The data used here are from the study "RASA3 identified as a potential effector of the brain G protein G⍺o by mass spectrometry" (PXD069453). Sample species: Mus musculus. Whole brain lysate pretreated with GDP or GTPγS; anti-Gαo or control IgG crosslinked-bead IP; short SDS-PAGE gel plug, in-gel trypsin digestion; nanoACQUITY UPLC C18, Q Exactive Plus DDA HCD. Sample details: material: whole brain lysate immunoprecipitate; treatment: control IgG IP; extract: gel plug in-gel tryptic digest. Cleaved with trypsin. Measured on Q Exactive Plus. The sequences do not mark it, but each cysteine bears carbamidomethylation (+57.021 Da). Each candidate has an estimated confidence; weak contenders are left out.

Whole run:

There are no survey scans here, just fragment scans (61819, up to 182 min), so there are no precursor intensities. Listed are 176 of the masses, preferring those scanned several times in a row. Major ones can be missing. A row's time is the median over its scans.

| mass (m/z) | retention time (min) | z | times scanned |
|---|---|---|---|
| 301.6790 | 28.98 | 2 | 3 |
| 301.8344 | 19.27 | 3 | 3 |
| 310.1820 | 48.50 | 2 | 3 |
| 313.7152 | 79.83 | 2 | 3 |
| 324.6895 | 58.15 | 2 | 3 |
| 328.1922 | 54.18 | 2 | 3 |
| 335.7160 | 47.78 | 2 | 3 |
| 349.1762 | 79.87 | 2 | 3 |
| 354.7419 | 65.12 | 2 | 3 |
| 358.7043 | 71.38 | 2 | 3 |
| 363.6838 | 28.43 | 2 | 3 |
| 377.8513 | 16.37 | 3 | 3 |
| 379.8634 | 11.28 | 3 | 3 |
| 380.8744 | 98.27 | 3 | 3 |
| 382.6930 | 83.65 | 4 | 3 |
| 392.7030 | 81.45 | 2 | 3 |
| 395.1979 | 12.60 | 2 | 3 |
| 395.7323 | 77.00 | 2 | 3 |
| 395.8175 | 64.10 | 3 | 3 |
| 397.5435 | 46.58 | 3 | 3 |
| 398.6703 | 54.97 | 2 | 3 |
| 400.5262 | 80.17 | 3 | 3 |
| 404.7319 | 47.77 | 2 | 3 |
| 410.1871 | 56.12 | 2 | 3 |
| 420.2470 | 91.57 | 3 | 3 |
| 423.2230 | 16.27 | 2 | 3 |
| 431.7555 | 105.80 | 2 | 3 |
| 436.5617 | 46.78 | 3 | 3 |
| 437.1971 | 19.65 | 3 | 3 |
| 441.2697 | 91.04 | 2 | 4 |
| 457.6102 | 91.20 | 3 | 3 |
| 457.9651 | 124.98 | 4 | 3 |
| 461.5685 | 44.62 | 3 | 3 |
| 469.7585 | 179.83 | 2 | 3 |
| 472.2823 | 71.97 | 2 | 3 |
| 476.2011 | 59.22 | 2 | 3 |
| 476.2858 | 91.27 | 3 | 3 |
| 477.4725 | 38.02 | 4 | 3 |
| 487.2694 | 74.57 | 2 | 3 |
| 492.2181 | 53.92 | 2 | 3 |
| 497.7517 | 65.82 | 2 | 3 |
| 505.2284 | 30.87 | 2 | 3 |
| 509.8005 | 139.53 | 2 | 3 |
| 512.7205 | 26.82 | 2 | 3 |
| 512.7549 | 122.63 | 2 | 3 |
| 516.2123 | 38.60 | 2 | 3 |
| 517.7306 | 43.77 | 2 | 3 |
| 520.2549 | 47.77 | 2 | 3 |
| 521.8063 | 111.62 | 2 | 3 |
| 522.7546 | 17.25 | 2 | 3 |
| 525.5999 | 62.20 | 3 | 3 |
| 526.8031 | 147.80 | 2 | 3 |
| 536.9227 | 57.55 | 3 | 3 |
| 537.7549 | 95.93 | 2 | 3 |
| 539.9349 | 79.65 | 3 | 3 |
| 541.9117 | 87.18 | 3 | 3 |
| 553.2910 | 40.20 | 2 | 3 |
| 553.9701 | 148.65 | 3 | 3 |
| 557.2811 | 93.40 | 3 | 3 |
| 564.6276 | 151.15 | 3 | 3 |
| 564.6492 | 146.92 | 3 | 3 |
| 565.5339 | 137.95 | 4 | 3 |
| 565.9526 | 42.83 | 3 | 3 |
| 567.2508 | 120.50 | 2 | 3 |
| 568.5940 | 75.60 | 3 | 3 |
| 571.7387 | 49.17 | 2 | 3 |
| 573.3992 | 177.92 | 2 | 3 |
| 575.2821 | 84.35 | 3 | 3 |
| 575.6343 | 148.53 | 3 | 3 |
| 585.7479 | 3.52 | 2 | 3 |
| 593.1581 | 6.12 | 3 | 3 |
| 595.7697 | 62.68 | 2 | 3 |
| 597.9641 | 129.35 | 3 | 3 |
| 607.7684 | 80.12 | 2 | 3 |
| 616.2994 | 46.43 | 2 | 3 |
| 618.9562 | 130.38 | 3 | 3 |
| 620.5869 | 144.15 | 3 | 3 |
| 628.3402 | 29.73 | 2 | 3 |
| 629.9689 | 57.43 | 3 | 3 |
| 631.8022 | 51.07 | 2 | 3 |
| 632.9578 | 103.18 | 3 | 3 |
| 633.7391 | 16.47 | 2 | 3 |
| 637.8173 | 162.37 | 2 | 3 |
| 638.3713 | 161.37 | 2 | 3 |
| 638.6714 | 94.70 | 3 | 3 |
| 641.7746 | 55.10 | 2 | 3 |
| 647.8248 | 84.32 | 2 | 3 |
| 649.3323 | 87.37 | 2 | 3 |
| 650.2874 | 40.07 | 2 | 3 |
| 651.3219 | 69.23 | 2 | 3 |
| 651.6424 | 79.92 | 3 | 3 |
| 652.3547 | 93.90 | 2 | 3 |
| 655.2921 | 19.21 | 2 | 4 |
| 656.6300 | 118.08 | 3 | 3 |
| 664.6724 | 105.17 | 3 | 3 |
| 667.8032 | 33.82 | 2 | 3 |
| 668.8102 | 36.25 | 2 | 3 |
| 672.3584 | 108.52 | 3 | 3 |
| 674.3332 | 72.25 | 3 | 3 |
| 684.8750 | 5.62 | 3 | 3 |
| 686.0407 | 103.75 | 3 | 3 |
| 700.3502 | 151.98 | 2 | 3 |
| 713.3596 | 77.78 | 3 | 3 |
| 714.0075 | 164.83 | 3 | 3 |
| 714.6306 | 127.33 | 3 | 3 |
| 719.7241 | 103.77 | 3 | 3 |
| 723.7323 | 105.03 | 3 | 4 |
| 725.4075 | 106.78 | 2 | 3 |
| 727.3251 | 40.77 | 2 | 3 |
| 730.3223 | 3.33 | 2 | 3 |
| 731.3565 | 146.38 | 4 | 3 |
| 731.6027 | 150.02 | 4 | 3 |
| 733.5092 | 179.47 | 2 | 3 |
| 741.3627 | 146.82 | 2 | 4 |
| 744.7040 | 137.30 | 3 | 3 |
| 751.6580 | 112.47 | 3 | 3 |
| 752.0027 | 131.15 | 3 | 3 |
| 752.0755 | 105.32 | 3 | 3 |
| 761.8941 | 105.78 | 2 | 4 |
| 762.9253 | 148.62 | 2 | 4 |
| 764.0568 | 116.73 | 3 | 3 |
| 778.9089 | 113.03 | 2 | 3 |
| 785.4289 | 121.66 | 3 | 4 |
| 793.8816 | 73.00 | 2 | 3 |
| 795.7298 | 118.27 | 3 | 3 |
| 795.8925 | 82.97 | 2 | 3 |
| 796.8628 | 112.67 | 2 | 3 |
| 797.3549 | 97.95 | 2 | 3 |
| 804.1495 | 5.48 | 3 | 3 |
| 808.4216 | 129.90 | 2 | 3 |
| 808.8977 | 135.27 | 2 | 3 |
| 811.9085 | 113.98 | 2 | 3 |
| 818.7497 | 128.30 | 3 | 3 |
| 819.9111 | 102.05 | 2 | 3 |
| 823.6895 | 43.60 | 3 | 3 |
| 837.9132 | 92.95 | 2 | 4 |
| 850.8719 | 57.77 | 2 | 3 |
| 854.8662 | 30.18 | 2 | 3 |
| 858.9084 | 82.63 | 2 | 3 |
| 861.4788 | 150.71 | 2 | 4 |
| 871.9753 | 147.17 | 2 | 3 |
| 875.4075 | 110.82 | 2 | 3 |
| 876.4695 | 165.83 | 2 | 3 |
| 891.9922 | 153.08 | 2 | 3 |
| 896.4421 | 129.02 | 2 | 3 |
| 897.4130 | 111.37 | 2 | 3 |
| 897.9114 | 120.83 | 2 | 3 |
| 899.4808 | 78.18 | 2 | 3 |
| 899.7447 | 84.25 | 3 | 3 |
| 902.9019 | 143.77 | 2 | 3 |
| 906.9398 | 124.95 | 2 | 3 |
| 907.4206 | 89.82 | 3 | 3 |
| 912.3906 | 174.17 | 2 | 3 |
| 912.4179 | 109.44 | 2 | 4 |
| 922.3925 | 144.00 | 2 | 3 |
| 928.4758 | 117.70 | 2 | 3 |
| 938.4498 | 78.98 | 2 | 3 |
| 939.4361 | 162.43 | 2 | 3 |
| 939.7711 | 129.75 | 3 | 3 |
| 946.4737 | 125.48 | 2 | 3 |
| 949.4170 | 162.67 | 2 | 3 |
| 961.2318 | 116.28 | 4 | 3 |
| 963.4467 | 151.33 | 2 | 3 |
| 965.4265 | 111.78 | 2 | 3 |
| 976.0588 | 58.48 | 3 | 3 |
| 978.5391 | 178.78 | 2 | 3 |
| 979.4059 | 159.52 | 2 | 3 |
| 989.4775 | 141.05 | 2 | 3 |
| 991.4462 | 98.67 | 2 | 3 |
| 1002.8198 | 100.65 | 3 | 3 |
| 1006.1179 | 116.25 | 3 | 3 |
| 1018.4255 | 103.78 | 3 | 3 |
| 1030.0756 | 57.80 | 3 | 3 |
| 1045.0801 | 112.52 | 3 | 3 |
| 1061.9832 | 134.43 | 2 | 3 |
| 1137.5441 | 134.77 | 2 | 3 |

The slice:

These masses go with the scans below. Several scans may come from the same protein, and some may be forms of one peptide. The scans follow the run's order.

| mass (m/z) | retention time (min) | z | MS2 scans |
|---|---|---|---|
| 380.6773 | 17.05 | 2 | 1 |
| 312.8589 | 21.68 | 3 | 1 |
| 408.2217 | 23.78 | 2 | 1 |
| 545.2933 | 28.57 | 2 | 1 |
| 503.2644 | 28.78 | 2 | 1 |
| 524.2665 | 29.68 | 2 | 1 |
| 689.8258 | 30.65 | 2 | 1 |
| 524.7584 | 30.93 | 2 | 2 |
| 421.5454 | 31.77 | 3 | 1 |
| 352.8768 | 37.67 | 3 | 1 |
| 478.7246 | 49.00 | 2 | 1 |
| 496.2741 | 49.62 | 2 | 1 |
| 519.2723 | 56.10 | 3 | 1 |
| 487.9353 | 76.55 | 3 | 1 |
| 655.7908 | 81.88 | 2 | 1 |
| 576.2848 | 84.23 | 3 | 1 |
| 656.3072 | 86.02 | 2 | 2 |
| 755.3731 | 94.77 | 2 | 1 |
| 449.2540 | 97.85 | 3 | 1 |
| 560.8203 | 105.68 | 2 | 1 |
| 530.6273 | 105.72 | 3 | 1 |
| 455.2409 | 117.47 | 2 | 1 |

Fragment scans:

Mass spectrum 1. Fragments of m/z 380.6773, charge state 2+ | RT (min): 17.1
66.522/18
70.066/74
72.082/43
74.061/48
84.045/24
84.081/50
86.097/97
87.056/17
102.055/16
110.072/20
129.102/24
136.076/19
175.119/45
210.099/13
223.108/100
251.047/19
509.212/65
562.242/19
Potential peptides:
1. TPENTQA [0.60]
Identified fragments: 70.066 [P immonium], 74.061 [a1], 84.045 [E-H2O immonium], 87.056 [N immonium], 102.055 [E immonium], 562.242 [y5]

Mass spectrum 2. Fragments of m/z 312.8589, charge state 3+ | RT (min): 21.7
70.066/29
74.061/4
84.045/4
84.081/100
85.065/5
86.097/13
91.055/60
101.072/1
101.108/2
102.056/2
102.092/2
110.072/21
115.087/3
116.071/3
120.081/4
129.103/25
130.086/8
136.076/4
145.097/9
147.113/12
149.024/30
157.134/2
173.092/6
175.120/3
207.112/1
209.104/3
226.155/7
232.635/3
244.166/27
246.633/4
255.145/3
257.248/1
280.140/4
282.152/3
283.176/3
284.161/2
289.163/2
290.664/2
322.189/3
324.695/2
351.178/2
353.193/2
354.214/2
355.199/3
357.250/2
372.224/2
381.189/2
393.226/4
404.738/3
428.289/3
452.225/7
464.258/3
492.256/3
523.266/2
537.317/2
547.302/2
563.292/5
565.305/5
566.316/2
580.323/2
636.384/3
Potential peptides:
1. KTAAHAIPK [0.99]
Identified fragments: 70.066 [P immonium], 74.061 [y1²⁺], 84.081 [K-NH3 immonium], 86.097 [L/I immonium], 101.108 [a1], 110.072 [H immonium], 129.103 [y1-H2O], 130.086 [y1-NH3], 147.113 [y1], 226.155 [y2-H2O], 244.166 [y2], 246.633 [b5-NH3²⁺], 255.145 [b5²⁺], 280.140 [internal AAH], 282.152 [b6-NH3²⁺], 283.176 [y5²⁺], 284.161 [b3-NH3], 290.664 [b6²⁺], 322.189 [internal HAI], 351.178 [internal AAHA], 354.214 [y7²⁺], 355.199 [b4-NH3], 357.250 [y3], 372.224 [b4], 381.189 [internal TAAH], 393.226 [internal AHAI], 404.738 [y8²⁺], 428.289 [y4], 492.256 [b5-NH3], 563.292 [b6-NH3], 580.323 [b6], 636.384 [y6]

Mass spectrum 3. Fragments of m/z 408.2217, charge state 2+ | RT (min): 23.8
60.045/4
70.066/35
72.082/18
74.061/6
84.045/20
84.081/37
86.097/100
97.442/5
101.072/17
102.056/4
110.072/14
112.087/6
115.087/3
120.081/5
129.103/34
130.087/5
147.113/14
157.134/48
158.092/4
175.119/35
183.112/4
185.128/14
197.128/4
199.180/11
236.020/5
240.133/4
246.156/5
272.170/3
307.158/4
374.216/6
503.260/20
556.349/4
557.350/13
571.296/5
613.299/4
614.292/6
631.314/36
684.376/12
Potential peptides:
1. ALQEQAR [0.99]
Identified fragments: 84.045 [E-H2O immonium], 86.097 [L/I immonium], 101.072 [Q immonium], 102.056 [E immonium], 112.087 [R-NH3 immonium], 157.134 [a2], 158.092 [y1-NH3], 175.119 [y1], 185.128 [b2], 246.156 [y2], 307.158 [y5-H2O²⁺], 374.216 [y3], 503.260 [y4], 613.299 [y5-H2O], 614.292 [y5-NH3], 631.314 [y5]

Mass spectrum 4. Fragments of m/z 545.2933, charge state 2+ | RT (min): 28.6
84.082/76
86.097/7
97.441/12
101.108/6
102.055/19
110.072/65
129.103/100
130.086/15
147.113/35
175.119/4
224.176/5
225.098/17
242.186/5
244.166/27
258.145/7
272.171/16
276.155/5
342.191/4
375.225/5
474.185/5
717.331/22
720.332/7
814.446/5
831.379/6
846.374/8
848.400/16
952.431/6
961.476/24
Potential peptides:
1. KLQSEEVEK [0.99]
Identified fragments: 84.082 [K-NH3 immonium], 86.097 [L/I immonium], 101.108 [a1], 102.055 [E immonium], 129.103 [y1-H2O], 130.086 [y1-NH3], 147.113 [y1], 224.176 [b2-H2O], 242.186 [b2], 258.145 [y2-H2O], 276.155 [y2], 375.225 [y3], 474.185 [internal QSEE], 720.332 [y6], 831.379 [y7-NH3], 848.400 [y7], 961.476 [y8]

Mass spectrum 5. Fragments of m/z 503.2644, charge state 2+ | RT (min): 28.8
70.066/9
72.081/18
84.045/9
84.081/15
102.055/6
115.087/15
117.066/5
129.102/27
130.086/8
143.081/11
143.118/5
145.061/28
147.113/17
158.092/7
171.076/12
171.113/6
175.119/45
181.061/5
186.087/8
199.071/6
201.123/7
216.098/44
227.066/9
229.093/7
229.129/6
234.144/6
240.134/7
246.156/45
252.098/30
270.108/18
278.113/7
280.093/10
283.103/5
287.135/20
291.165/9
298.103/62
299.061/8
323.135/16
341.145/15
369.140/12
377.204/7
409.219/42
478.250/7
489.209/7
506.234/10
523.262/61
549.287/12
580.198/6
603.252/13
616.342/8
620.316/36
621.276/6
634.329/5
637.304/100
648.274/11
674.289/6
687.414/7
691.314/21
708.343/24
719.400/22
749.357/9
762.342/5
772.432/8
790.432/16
Potential peptides:
1. SGAAVAATTEK [0.99]
Identified fragments: 72.081 [V immonium], 84.045 [E-H2O immonium], 84.081 [K-NH3 immonium], 102.055 [E immonium], 117.066 [a2], 129.102 [y1-H2O], 130.086 [y1-NH3], 145.061 [b2], 147.113 [y1], 216.098 [b3], 287.135 [b4], 377.204 [y3], 478.250 [y4], 549.287 [y5], 719.400 [y7], 790.432 [y8]

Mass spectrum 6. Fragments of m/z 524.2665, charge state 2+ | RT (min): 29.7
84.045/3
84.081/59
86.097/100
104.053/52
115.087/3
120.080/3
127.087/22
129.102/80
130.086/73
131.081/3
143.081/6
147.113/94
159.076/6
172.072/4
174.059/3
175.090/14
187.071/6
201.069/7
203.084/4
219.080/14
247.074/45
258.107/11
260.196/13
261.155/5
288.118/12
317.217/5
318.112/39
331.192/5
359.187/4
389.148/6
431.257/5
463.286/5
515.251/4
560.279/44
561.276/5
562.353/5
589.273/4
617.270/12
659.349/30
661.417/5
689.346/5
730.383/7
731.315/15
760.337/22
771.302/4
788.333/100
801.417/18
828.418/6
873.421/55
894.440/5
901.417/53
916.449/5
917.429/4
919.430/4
Potential peptides:
1. AMREENGLK [0.99]
Identified fragments: 84.045 [E-H2O immonium], 84.081 [K-NH3 immonium], 86.097 [L/I immonium], 104.053 [M immonium], 129.102 [y1-H2O], 130.086 [y1-NH3], 147.113 [y1], 172.072 [internal NG], 175.090 [a2], 203.084 [b2], 260.196 [y2], 317.217 [y3], 331.192 [a3], 359.187 [b3], 431.257 [y4], 589.273 [a5], 617.270 [b5], 689.346 [y6], 731.315 [b6], 760.337 [a7], 771.302 [b7-NH3], 788.333 [b7], 828.418 [y7-NH3], 873.421 [a8], 901.417 [b8]

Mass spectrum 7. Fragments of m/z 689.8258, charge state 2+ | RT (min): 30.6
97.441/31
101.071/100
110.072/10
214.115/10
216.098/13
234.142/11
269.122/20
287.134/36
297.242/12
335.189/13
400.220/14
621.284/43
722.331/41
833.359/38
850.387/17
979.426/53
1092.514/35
Potential peptides:
1. ASQLEQTGNDTSK [0.99]
Identified fragments: 101.071 [Q immonium], 216.098 [internal SQ], 234.142 [y2], 269.122 [b3-H2O], 287.134 [b3], 335.189 [y3], 400.220 [b4], 621.284 [y6], 722.331 [y7], 833.359 [y8-NH3], 850.387 [y8], 979.426 [y9], 1092.514 [y10]

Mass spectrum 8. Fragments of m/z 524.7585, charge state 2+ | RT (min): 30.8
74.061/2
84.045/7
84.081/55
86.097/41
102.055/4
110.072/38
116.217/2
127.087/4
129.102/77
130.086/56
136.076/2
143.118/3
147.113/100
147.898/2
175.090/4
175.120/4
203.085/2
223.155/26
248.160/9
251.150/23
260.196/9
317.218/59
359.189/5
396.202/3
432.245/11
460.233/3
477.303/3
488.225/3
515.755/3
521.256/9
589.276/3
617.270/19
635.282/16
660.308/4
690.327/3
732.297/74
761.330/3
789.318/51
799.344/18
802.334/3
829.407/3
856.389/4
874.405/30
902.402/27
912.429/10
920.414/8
Compared with scan 6, the neutral mass is about 0.98 Da heavier. Recurring here: that scan's b2, b3, b5, y1, y2 and y3. Moved by the same mass: scan 6's b6 to 732.297, b7 to 789.318, b8 to 902.402, y4 to 432.245, y6 to 690.327.
Potential peptides:
1. AMREEN(deam)GLK [0.99]
Identified fragments: 84.045 [E-H2O immonium], 84.081 [K-NH3 immonium], 86.097 [L/I immonium], 102.055 [E immonium], 129.102 [y1-H2O], 130.086 [y1-NH3], 147.113 [y1], 175.090 [a2], 203.085 [b2], 260.196 [y2], 317.218 [y3], 359.189 [b3], 432.245 [y4], 460.233 [a4], 488.225 [b4], 515.755 [prec-H2O²⁺], 589.276 [a5], 617.270 [b5], 690.327 [y6], 732.297 [b6], 789.318 [b7], 829.407 [y7-NH3], 874.405 [a8], 902.402 [b8]

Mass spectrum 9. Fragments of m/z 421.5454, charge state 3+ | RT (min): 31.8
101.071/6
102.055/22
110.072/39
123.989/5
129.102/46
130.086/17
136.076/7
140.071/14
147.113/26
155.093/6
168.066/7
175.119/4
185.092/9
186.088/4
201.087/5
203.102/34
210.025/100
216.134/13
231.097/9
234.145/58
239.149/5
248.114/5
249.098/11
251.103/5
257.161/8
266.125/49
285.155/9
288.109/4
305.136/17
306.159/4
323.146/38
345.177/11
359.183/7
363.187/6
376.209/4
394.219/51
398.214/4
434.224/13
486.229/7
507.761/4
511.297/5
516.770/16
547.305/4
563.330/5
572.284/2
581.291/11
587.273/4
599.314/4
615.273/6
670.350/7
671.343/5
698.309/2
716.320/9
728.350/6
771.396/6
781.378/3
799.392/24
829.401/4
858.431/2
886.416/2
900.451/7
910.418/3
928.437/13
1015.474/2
Potential peptides:
1. TEERAELAESK [0.99]
Identified fragments: 102.055 [E immonium], 129.102 [y1-H2O], 130.086 [y1-NH3], 147.113 [y1], 203.102 [a2], 216.134 [y2-H2O], 231.097 [b2], 234.145 [y2], 345.177 [y3-H2O], 363.187 [y3], 434.224 [y4], 486.229 [internal EERA], 507.761 [y9-H2O²⁺], 516.770 [y9²⁺], 547.305 [y5], 572.284 [y10-H2O²⁺], 581.291 [y10²⁺], 587.273 [b5], 698.309 [b6-H2O], 716.320 [b6], 829.401 [b7]

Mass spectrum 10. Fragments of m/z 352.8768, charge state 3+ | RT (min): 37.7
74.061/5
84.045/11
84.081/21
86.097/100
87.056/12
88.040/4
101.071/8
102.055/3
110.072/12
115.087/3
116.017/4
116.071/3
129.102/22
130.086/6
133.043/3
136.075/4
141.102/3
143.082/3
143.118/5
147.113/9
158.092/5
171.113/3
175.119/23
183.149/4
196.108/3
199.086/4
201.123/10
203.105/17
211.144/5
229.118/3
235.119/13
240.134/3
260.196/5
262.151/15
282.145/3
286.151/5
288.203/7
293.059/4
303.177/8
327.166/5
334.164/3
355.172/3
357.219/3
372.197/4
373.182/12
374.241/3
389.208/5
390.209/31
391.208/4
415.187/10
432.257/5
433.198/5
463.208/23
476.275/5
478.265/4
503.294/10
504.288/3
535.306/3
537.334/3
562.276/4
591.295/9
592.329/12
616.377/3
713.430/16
Potential peptides:
1. NTKPLLQSR [0.99]
Identified fragments: 74.061 [T immonium], 84.045 [Q-NH3 immonium], 84.081 [K-NH3 immonium], 86.097 [L/I immonium], 87.056 [a1], 101.071 [Q immonium], 158.092 [y1-NH3], 175.119 [y1], 183.149 [internal PL-CO], 211.144 [internal PL], 262.151 [y2], 327.166 [b3-NH3], 357.219 [y6²⁺], 372.197 [y3-H2O], 373.182 [y3-NH3], 390.209 [y3], 503.294 [y4], 616.377 [y5], 713.430 [y6]

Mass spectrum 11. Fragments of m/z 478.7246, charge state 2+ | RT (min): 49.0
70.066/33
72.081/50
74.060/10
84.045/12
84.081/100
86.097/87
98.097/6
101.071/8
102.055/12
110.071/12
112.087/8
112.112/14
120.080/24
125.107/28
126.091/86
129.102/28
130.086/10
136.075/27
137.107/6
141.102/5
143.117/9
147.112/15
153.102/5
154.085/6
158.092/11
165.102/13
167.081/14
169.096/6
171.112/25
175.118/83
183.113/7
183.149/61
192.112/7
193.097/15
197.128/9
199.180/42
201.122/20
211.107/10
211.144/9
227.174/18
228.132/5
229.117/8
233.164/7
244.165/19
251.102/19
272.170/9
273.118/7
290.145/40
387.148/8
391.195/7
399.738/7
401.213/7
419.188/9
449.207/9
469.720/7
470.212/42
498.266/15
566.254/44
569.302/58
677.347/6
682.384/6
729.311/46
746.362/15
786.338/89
Potential peptides:
1. (ac)-KGYFEDR [0.90]
Identified fragments: 84.045 [E-H2O immonium], 84.081 [K-NH3 immonium], 102.055 [E immonium], 112.087 [R-NH3 immonium], 120.080 [F immonium], 136.075 [Y immonium], 143.117 [a1], 158.092 [y1-NH3], 171.112 [b1], 175.118 [y1], 211.107 [b2-NH3], 228.132 [b2], 273.118 [y2-NH3], 290.145 [y2], 391.195 [b3], 419.188 [y3], 469.720 [prec-H2O²⁺], 470.212 [prec-NH3²⁺], 566.254 [y4], 729.311 [y5], 786.338 [y6]

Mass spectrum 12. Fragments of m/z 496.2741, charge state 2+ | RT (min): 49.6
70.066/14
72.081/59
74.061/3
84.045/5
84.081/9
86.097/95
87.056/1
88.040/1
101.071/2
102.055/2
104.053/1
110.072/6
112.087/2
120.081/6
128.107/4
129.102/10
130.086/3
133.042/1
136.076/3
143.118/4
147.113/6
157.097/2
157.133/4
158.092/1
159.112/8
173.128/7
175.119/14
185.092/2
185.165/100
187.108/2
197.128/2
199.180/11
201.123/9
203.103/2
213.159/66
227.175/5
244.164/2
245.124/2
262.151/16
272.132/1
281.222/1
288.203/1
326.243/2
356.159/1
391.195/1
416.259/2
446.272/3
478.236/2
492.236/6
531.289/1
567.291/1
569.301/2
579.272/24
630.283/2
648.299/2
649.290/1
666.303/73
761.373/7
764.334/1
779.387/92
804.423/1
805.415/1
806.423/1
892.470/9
Potential peptides:
1. VLLSSTESR [0.99]
Identified fragments: 72.081 [V immonium], 74.061 [T immonium], 84.045 [E-H2O immonium], 86.097 [L/I immonium], 102.055 [E immonium], 112.087 [R-NH3 immonium], 158.092 [y1-NH3], 173.128 [internal LS-CO], 175.119 [y1], 185.165 [a2], 199.180 [internal LL-CO], 201.123 [internal LS], 213.159 [b2], 227.175 [internal LL], 245.124 [y2-NH3], 262.151 [y2], 326.243 [b3], 391.195 [y3], 492.236 [y4], 579.272 [y5], 648.299 [y6-H2O], 666.303 [y6], 761.373 [y7-H2O], 779.387 [y7], 892.470 [y8]

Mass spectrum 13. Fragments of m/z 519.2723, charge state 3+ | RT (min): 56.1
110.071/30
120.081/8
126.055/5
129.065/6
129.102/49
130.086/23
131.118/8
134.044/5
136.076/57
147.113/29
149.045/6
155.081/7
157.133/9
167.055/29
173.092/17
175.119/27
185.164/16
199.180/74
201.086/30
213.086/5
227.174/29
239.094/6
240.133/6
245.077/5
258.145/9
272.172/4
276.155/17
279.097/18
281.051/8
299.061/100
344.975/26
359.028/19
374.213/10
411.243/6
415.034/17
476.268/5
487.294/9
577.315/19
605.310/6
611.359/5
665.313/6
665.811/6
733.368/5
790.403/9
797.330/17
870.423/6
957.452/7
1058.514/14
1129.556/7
Potential peptides:
1. LLAEATSHQESIEK [0.99]
Identified fragments: 110.071 [H immonium], 129.102 [y1-H2O], 130.086 [y1-NH3], 147.113 [y1], 199.180 [a2], 227.174 [b2], 258.145 [y2-H2O], 276.155 [y2], 476.268 [y4], 605.310 [y5], 665.313 [y12²⁺], 665.811 [y12²⁺ iso1], 733.368 [y6], 870.423 [y7], 957.452 [y8], 1058.514 [y9], 1129.556 [y10]

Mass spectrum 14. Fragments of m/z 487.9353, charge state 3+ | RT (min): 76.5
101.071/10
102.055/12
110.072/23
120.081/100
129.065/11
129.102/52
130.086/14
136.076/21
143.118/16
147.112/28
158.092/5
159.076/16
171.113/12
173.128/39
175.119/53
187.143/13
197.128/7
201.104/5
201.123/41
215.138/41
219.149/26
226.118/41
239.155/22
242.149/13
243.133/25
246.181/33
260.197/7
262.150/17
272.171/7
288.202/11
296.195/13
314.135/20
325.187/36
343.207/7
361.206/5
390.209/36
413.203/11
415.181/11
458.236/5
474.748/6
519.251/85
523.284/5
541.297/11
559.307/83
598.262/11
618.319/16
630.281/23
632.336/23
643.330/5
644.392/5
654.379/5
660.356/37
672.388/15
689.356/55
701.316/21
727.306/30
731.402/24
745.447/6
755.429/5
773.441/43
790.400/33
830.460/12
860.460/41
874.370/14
Potential peptides:
1. KLESTLTGLEQSR [0.99]
Identified fragments: 101.071 [Q immonium], 102.055 [E immonium], 158.092 [y1-NH3], 175.119 [y1], 262.150 [y2], 390.209 [y3], 519.251 [y4], 541.297 [b5-H2O], 559.307 [b5], 632.336 [y5], 644.392 [a6], 654.379 [b6-H2O], 672.388 [b6], 689.356 [y6], 731.402 [prec²⁺], 745.447 [a7], 755.429 [b7-H2O], 773.441 [b7], 790.400 [y7], 830.460 [b8]

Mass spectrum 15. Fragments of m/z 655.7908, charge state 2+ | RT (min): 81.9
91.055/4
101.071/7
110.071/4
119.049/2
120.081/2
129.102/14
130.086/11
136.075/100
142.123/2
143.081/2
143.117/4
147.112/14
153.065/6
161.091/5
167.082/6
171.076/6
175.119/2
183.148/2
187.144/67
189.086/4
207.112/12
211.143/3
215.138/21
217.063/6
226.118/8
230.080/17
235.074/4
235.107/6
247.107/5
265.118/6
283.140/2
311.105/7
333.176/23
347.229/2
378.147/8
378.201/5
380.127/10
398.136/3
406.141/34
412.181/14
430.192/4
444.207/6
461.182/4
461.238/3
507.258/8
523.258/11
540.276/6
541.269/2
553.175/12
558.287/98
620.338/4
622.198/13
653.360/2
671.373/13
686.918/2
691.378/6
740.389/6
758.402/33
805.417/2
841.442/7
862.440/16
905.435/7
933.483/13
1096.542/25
Potential peptides:
1. (pyro)-QMYM(ox)SLPQGEK [0.99]
Identified fragments: 101.071 [Q immonium], 129.102 [y1-H2O], 130.086 [y1-NH3], 136.075 [Y immonium], 147.112 [y1], 183.148 [internal LP-CO], 211.143 [internal LP], 217.063 [internal M(ox)S-H2O], 226.118 [internal PQ], 235.074 [internal M(ox)S], 283.140 [internal PQG], 311.105 [internal YM(ox)], 333.176 [y3], 378.147 [a3], 380.127 [internal YM(ox)S-H2O], 398.136 [internal YM(ox)S], 406.141 [b3], 412.181 [internal PQGE], 444.207 [y4-NH3], 461.238 [y4], 540.276 [y5-H2O], 553.175 [b4], 558.287 [y5], 622.198 [b5-H2O], 653.360 [y6-H2O], 671.373 [y6], 740.389 [y7-H2O], 758.402 [y7], 841.442 [y8-CH4SO], 905.435 [y8]

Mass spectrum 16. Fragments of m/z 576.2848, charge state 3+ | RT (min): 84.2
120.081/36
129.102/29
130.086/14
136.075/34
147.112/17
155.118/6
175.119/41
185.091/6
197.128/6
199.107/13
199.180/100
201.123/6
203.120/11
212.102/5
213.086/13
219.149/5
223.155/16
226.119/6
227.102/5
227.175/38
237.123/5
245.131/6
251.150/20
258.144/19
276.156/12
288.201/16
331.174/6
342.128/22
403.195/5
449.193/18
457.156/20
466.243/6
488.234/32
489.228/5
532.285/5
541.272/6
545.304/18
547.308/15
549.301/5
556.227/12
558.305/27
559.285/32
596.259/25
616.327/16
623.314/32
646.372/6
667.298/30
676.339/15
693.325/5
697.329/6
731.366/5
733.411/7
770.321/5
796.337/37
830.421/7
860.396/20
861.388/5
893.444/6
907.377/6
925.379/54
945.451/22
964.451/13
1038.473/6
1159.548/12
Potential peptides:
1. LLDPEDVDVDKPDEK [0.99]
Identified fragments: 129.102 [y1-H2O], 130.086 [y1-NH3], 147.112 [y1], 199.180 [a2], 227.175 [b2], 258.144 [y2-H2O], 276.156 [y2], 342.128 [internal DPE], 457.156 [internal DPED], 488.234 [y4], 556.227 [internal PEDVD], 616.327 [y5], 693.325 [y12²⁺], 830.421 [y7], 945.451 [y8], 1159.548 [y10]

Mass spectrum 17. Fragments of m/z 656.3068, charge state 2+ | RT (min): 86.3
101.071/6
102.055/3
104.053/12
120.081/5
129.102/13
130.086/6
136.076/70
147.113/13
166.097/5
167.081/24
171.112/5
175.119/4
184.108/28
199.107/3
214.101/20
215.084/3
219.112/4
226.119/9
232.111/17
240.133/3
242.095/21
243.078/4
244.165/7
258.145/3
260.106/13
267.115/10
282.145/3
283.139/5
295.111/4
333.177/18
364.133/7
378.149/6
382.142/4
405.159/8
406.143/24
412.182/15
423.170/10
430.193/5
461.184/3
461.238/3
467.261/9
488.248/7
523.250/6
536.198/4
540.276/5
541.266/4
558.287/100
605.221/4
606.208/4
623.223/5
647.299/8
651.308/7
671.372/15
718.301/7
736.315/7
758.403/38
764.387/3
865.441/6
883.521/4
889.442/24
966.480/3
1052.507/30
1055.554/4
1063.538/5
Compared with scan 15, the neutral mass is about 1.03 Da heavier. Recurring here: that scan's y1, y3, y4, y5, y6 and y7.
Potential peptides:
1. QMYMSLPQGEK [0.99]
Identified fragments: 101.071 [a1], 102.055 [E immonium], 104.053 [M immonium], 129.102 [y1-H2O], 130.086 [y1-NH3], 136.076 [Y immonium], 147.113 [y1], 226.119 [internal PQ], 232.111 [a2], 242.095 [b2-H2O], 243.078 [b2-NH3], 258.145 [y2-H2O], 260.106 [b2], 267.115 [internal MY-CO], 283.139 [internal PQG], 295.111 [internal MY], 333.177 [y3], 364.133 [internal YMS-H2O], 382.142 [internal YMS], 405.159 [b3-H2O], 406.143 [b3-NH3], 412.182 [internal PQGE], 423.170 [b3], 461.238 [y4], 536.198 [b4-H2O], 540.276 [y5-H2O], 541.266 [y5-NH3], 558.287 [y5], 647.299 [prec-H2O²⁺], 671.372 [y6], 736.315 [b6-H2O], 758.403 [y7], 889.442 [y8], 1052.507 [y9]

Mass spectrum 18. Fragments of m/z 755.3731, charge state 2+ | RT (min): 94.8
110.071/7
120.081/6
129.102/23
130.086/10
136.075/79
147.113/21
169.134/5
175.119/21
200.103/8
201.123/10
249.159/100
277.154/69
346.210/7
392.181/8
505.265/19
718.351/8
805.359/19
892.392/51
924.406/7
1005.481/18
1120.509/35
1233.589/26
Potential peptides:
1. YLIDISSENEAQK [0.99]
Identified fragments: 129.102 [y1-H2O], 130.086 [y1-NH3], 136.075 [Y immonium], 147.113 [y1], 200.103 [internal AQ], 201.123 [internal IS], 249.159 [a2], 277.154 [b2], 346.210 [y3], 505.265 [b4], 805.359 [y7], 892.392 [y8], 1005.481 [y9], 1120.509 [y10], 1233.589 [y11]

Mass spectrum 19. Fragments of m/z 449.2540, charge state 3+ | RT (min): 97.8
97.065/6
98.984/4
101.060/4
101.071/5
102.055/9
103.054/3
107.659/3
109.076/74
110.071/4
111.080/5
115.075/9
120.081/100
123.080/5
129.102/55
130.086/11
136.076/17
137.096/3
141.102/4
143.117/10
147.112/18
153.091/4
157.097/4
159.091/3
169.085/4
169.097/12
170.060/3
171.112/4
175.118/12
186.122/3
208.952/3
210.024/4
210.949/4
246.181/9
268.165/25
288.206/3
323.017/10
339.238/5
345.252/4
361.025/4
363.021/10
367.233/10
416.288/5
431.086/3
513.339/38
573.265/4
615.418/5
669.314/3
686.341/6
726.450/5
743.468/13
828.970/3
Potential peptides:
1. GKNASDLFPAVVK [0.99]
Identified fragments: 120.081 [F immonium], 129.102 [y1-H2O], 130.086 [y1-NH3], 147.112 [y1], 169.097 [b2-NH3], 186.122 [b2], 246.181 [y2], 268.165 [internal PAV], 345.252 [y3], 367.233 [internal PAVV], 416.288 [y4], 513.339 [y5], 573.265 [b6], 669.314 [b7-NH3], 686.341 [b7]

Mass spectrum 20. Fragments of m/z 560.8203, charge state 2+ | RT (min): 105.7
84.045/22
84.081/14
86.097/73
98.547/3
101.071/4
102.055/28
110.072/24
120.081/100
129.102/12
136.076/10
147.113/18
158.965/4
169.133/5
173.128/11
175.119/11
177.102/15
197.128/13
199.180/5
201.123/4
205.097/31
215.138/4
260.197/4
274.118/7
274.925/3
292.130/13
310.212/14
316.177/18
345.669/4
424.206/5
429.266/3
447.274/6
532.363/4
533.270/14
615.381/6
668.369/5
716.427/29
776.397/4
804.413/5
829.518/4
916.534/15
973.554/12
Potential peptides:
1. FGSITNQLLK [0.99]
Identified fragments: 84.045 [Q-NH3 immonium], 84.081 [K-NH3 immonium], 86.097 [L/I immonium], 101.071 [Q immonium], 120.081 [F immonium], 129.102 [y1-H2O], 147.113 [y1], 173.128 [internal SI-CO], 177.102 [a2], 197.128 [internal IT-H2O], 201.123 [internal SI], 205.097 [b2], 215.138 [internal IT], 260.197 [y2], 274.118 [b3-H2O], 292.130 [b3], 615.381 [y5], 716.427 [y6], 829.518 [y7], 916.534 [y8], 973.554 [y9]

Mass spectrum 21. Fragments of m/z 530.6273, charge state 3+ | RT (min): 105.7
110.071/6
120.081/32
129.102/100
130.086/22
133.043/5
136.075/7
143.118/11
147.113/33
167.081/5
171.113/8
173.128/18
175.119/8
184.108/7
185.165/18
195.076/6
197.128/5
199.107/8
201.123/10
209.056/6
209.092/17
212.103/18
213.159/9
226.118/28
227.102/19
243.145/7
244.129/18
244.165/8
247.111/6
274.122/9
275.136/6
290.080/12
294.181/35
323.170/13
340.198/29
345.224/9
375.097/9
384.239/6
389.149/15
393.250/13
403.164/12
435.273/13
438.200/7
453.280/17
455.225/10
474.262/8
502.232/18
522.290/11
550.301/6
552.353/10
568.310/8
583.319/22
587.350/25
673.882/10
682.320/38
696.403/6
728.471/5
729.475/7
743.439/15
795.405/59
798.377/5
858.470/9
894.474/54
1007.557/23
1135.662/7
Potential peptides:
1. KDPNKLVLCEVFK [0.99]
Identified fragments: 120.081 [F immonium], 129.102 [y1-H2O], 130.086 [y1-NH3], 133.043 [C(cam) immonium], 147.113 [y1], 184.108 [internal PN-CO], 185.165 [internal LV-CO], 197.128 [y3²⁺], 212.103 [internal PN], 213.159 [internal LV], 226.118 [b2-H2O], 227.102 [b2-NH3], 243.145 [internal NK], 244.129 [b2], 274.122 [internal LC], 290.080 [internal CE], 294.181 [y2], 323.170 [b3-H2O], 340.198 [internal PNK], 389.149 [internal CEV], 393.250 [y3], 403.164 [internal LCE], 438.200 [b4-NH3], 453.280 [internal PNKL], 455.225 [b4], 502.232 [internal VLCE], 522.290 [y4], 552.353 [internal PNKLV], 583.319 [b5], 673.882 [y11²⁺], 682.320 [y5], 696.403 [b6], 795.405 [y6], 894.474 [y7], 1007.557 [y8], 1135.662 [y9]

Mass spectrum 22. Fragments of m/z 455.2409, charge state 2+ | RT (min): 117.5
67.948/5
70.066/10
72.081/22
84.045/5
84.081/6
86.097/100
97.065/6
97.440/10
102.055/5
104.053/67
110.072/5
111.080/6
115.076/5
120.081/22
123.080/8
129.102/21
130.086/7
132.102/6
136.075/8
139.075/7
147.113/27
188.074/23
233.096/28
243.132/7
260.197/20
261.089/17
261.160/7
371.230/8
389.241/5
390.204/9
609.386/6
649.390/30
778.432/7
Potential peptides:
1. MEFLELK [0.99]
Identified fragments: 84.045 [E-H2O immonium], 84.081 [K-NH3 immonium], 86.097 [L/I immonium], 102.055 [E immonium], 104.053 [M immonium], 120.081 [F immonium], 129.102 [y1-H2O], 130.086 [y1-NH3], 147.113 [y1], 233.096 [a2], 243.132 [internal LE], 260.197 [y2], 261.089 [b2], 261.160 [internal FL], 371.230 [y3-H2O], 389.241 [y3], 390.204 [internal EFL], 649.390 [y5], 778.432 [y6]

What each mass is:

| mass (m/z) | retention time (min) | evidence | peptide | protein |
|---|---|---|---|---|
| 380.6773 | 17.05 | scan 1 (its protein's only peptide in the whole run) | TPENTQA (uncertain) | H1.8, if the peptide is right (rests on one peptide) |
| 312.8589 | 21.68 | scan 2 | KTAAHAIPK | Ap3b2 |
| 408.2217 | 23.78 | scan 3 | ALQEQAR | Syne1 |
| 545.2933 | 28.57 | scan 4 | KLQSEEVEK | Camk4 |
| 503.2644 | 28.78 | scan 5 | SGAAVAATTEK | Fech |
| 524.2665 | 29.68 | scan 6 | AMREENGLK | Glul |
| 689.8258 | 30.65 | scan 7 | ASQLEQTGNDTSK | Syne1 |
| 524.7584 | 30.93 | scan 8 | AMREEN(deam)GLK | Glul |
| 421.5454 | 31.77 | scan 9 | TEERAELAESK | Tpm3 |
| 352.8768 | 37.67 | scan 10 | NTKPLLQSR | Ap3b2 (or a close relative) |
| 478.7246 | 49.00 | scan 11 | (ac)-KGYFEDR | Glul |
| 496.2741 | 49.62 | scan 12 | VLLSSTESR | Ppp1r21 |
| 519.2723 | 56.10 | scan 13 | LLAEATSHQESIEK | Syne1 |
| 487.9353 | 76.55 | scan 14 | KLESTLTGLEQSR | Syne1 |
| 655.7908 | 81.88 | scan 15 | (pyro)-QMYM(ox)SLPQGEK | Glul |
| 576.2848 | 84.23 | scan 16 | LLDPEDVDVDKPDEK | Syne1 |
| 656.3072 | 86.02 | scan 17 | QMYMSLPQGEK | Glul |
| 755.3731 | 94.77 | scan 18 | YLIDISSENEAQK | Syne1 |
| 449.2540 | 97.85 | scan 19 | GKNASDLFPAVVK | Ap3b2 |
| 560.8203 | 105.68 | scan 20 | FGSITNQLLK | Syne1 |
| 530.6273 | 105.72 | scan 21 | KDPNKLVLCEVFK | Glul |
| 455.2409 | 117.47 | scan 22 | MEFLELK | Syne1 |

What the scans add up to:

- Scans 2, 10 and 19: 3 peptides of AP-3 complex subunit beta-2 (Ap3b2, Q9JME5). These scans cover residues 68-80, 163-171 and 308-316 of its 1082 residues. 1 of the peptides could also come from a close relative.
- Scans 3, 7, 13, 14, 16, 18, 20 and 22: 8 peptides of Nesprin-1 (Syne1, Q6ZWR6). These scans cover residues 255-269, 503-509, 1190-1202, 1314-1326, 4079-4085, 5164-5176, 5361-5374 and 7193-7202 of its 8799 residues.
- Scans 6, 8, 11, 15, 17 and 21: 4 peptides of Glutamine synthetase (Glul, P15105). These scans cover residues 15-25, 91-103, 260-268 and 334-340 of its 373 residues.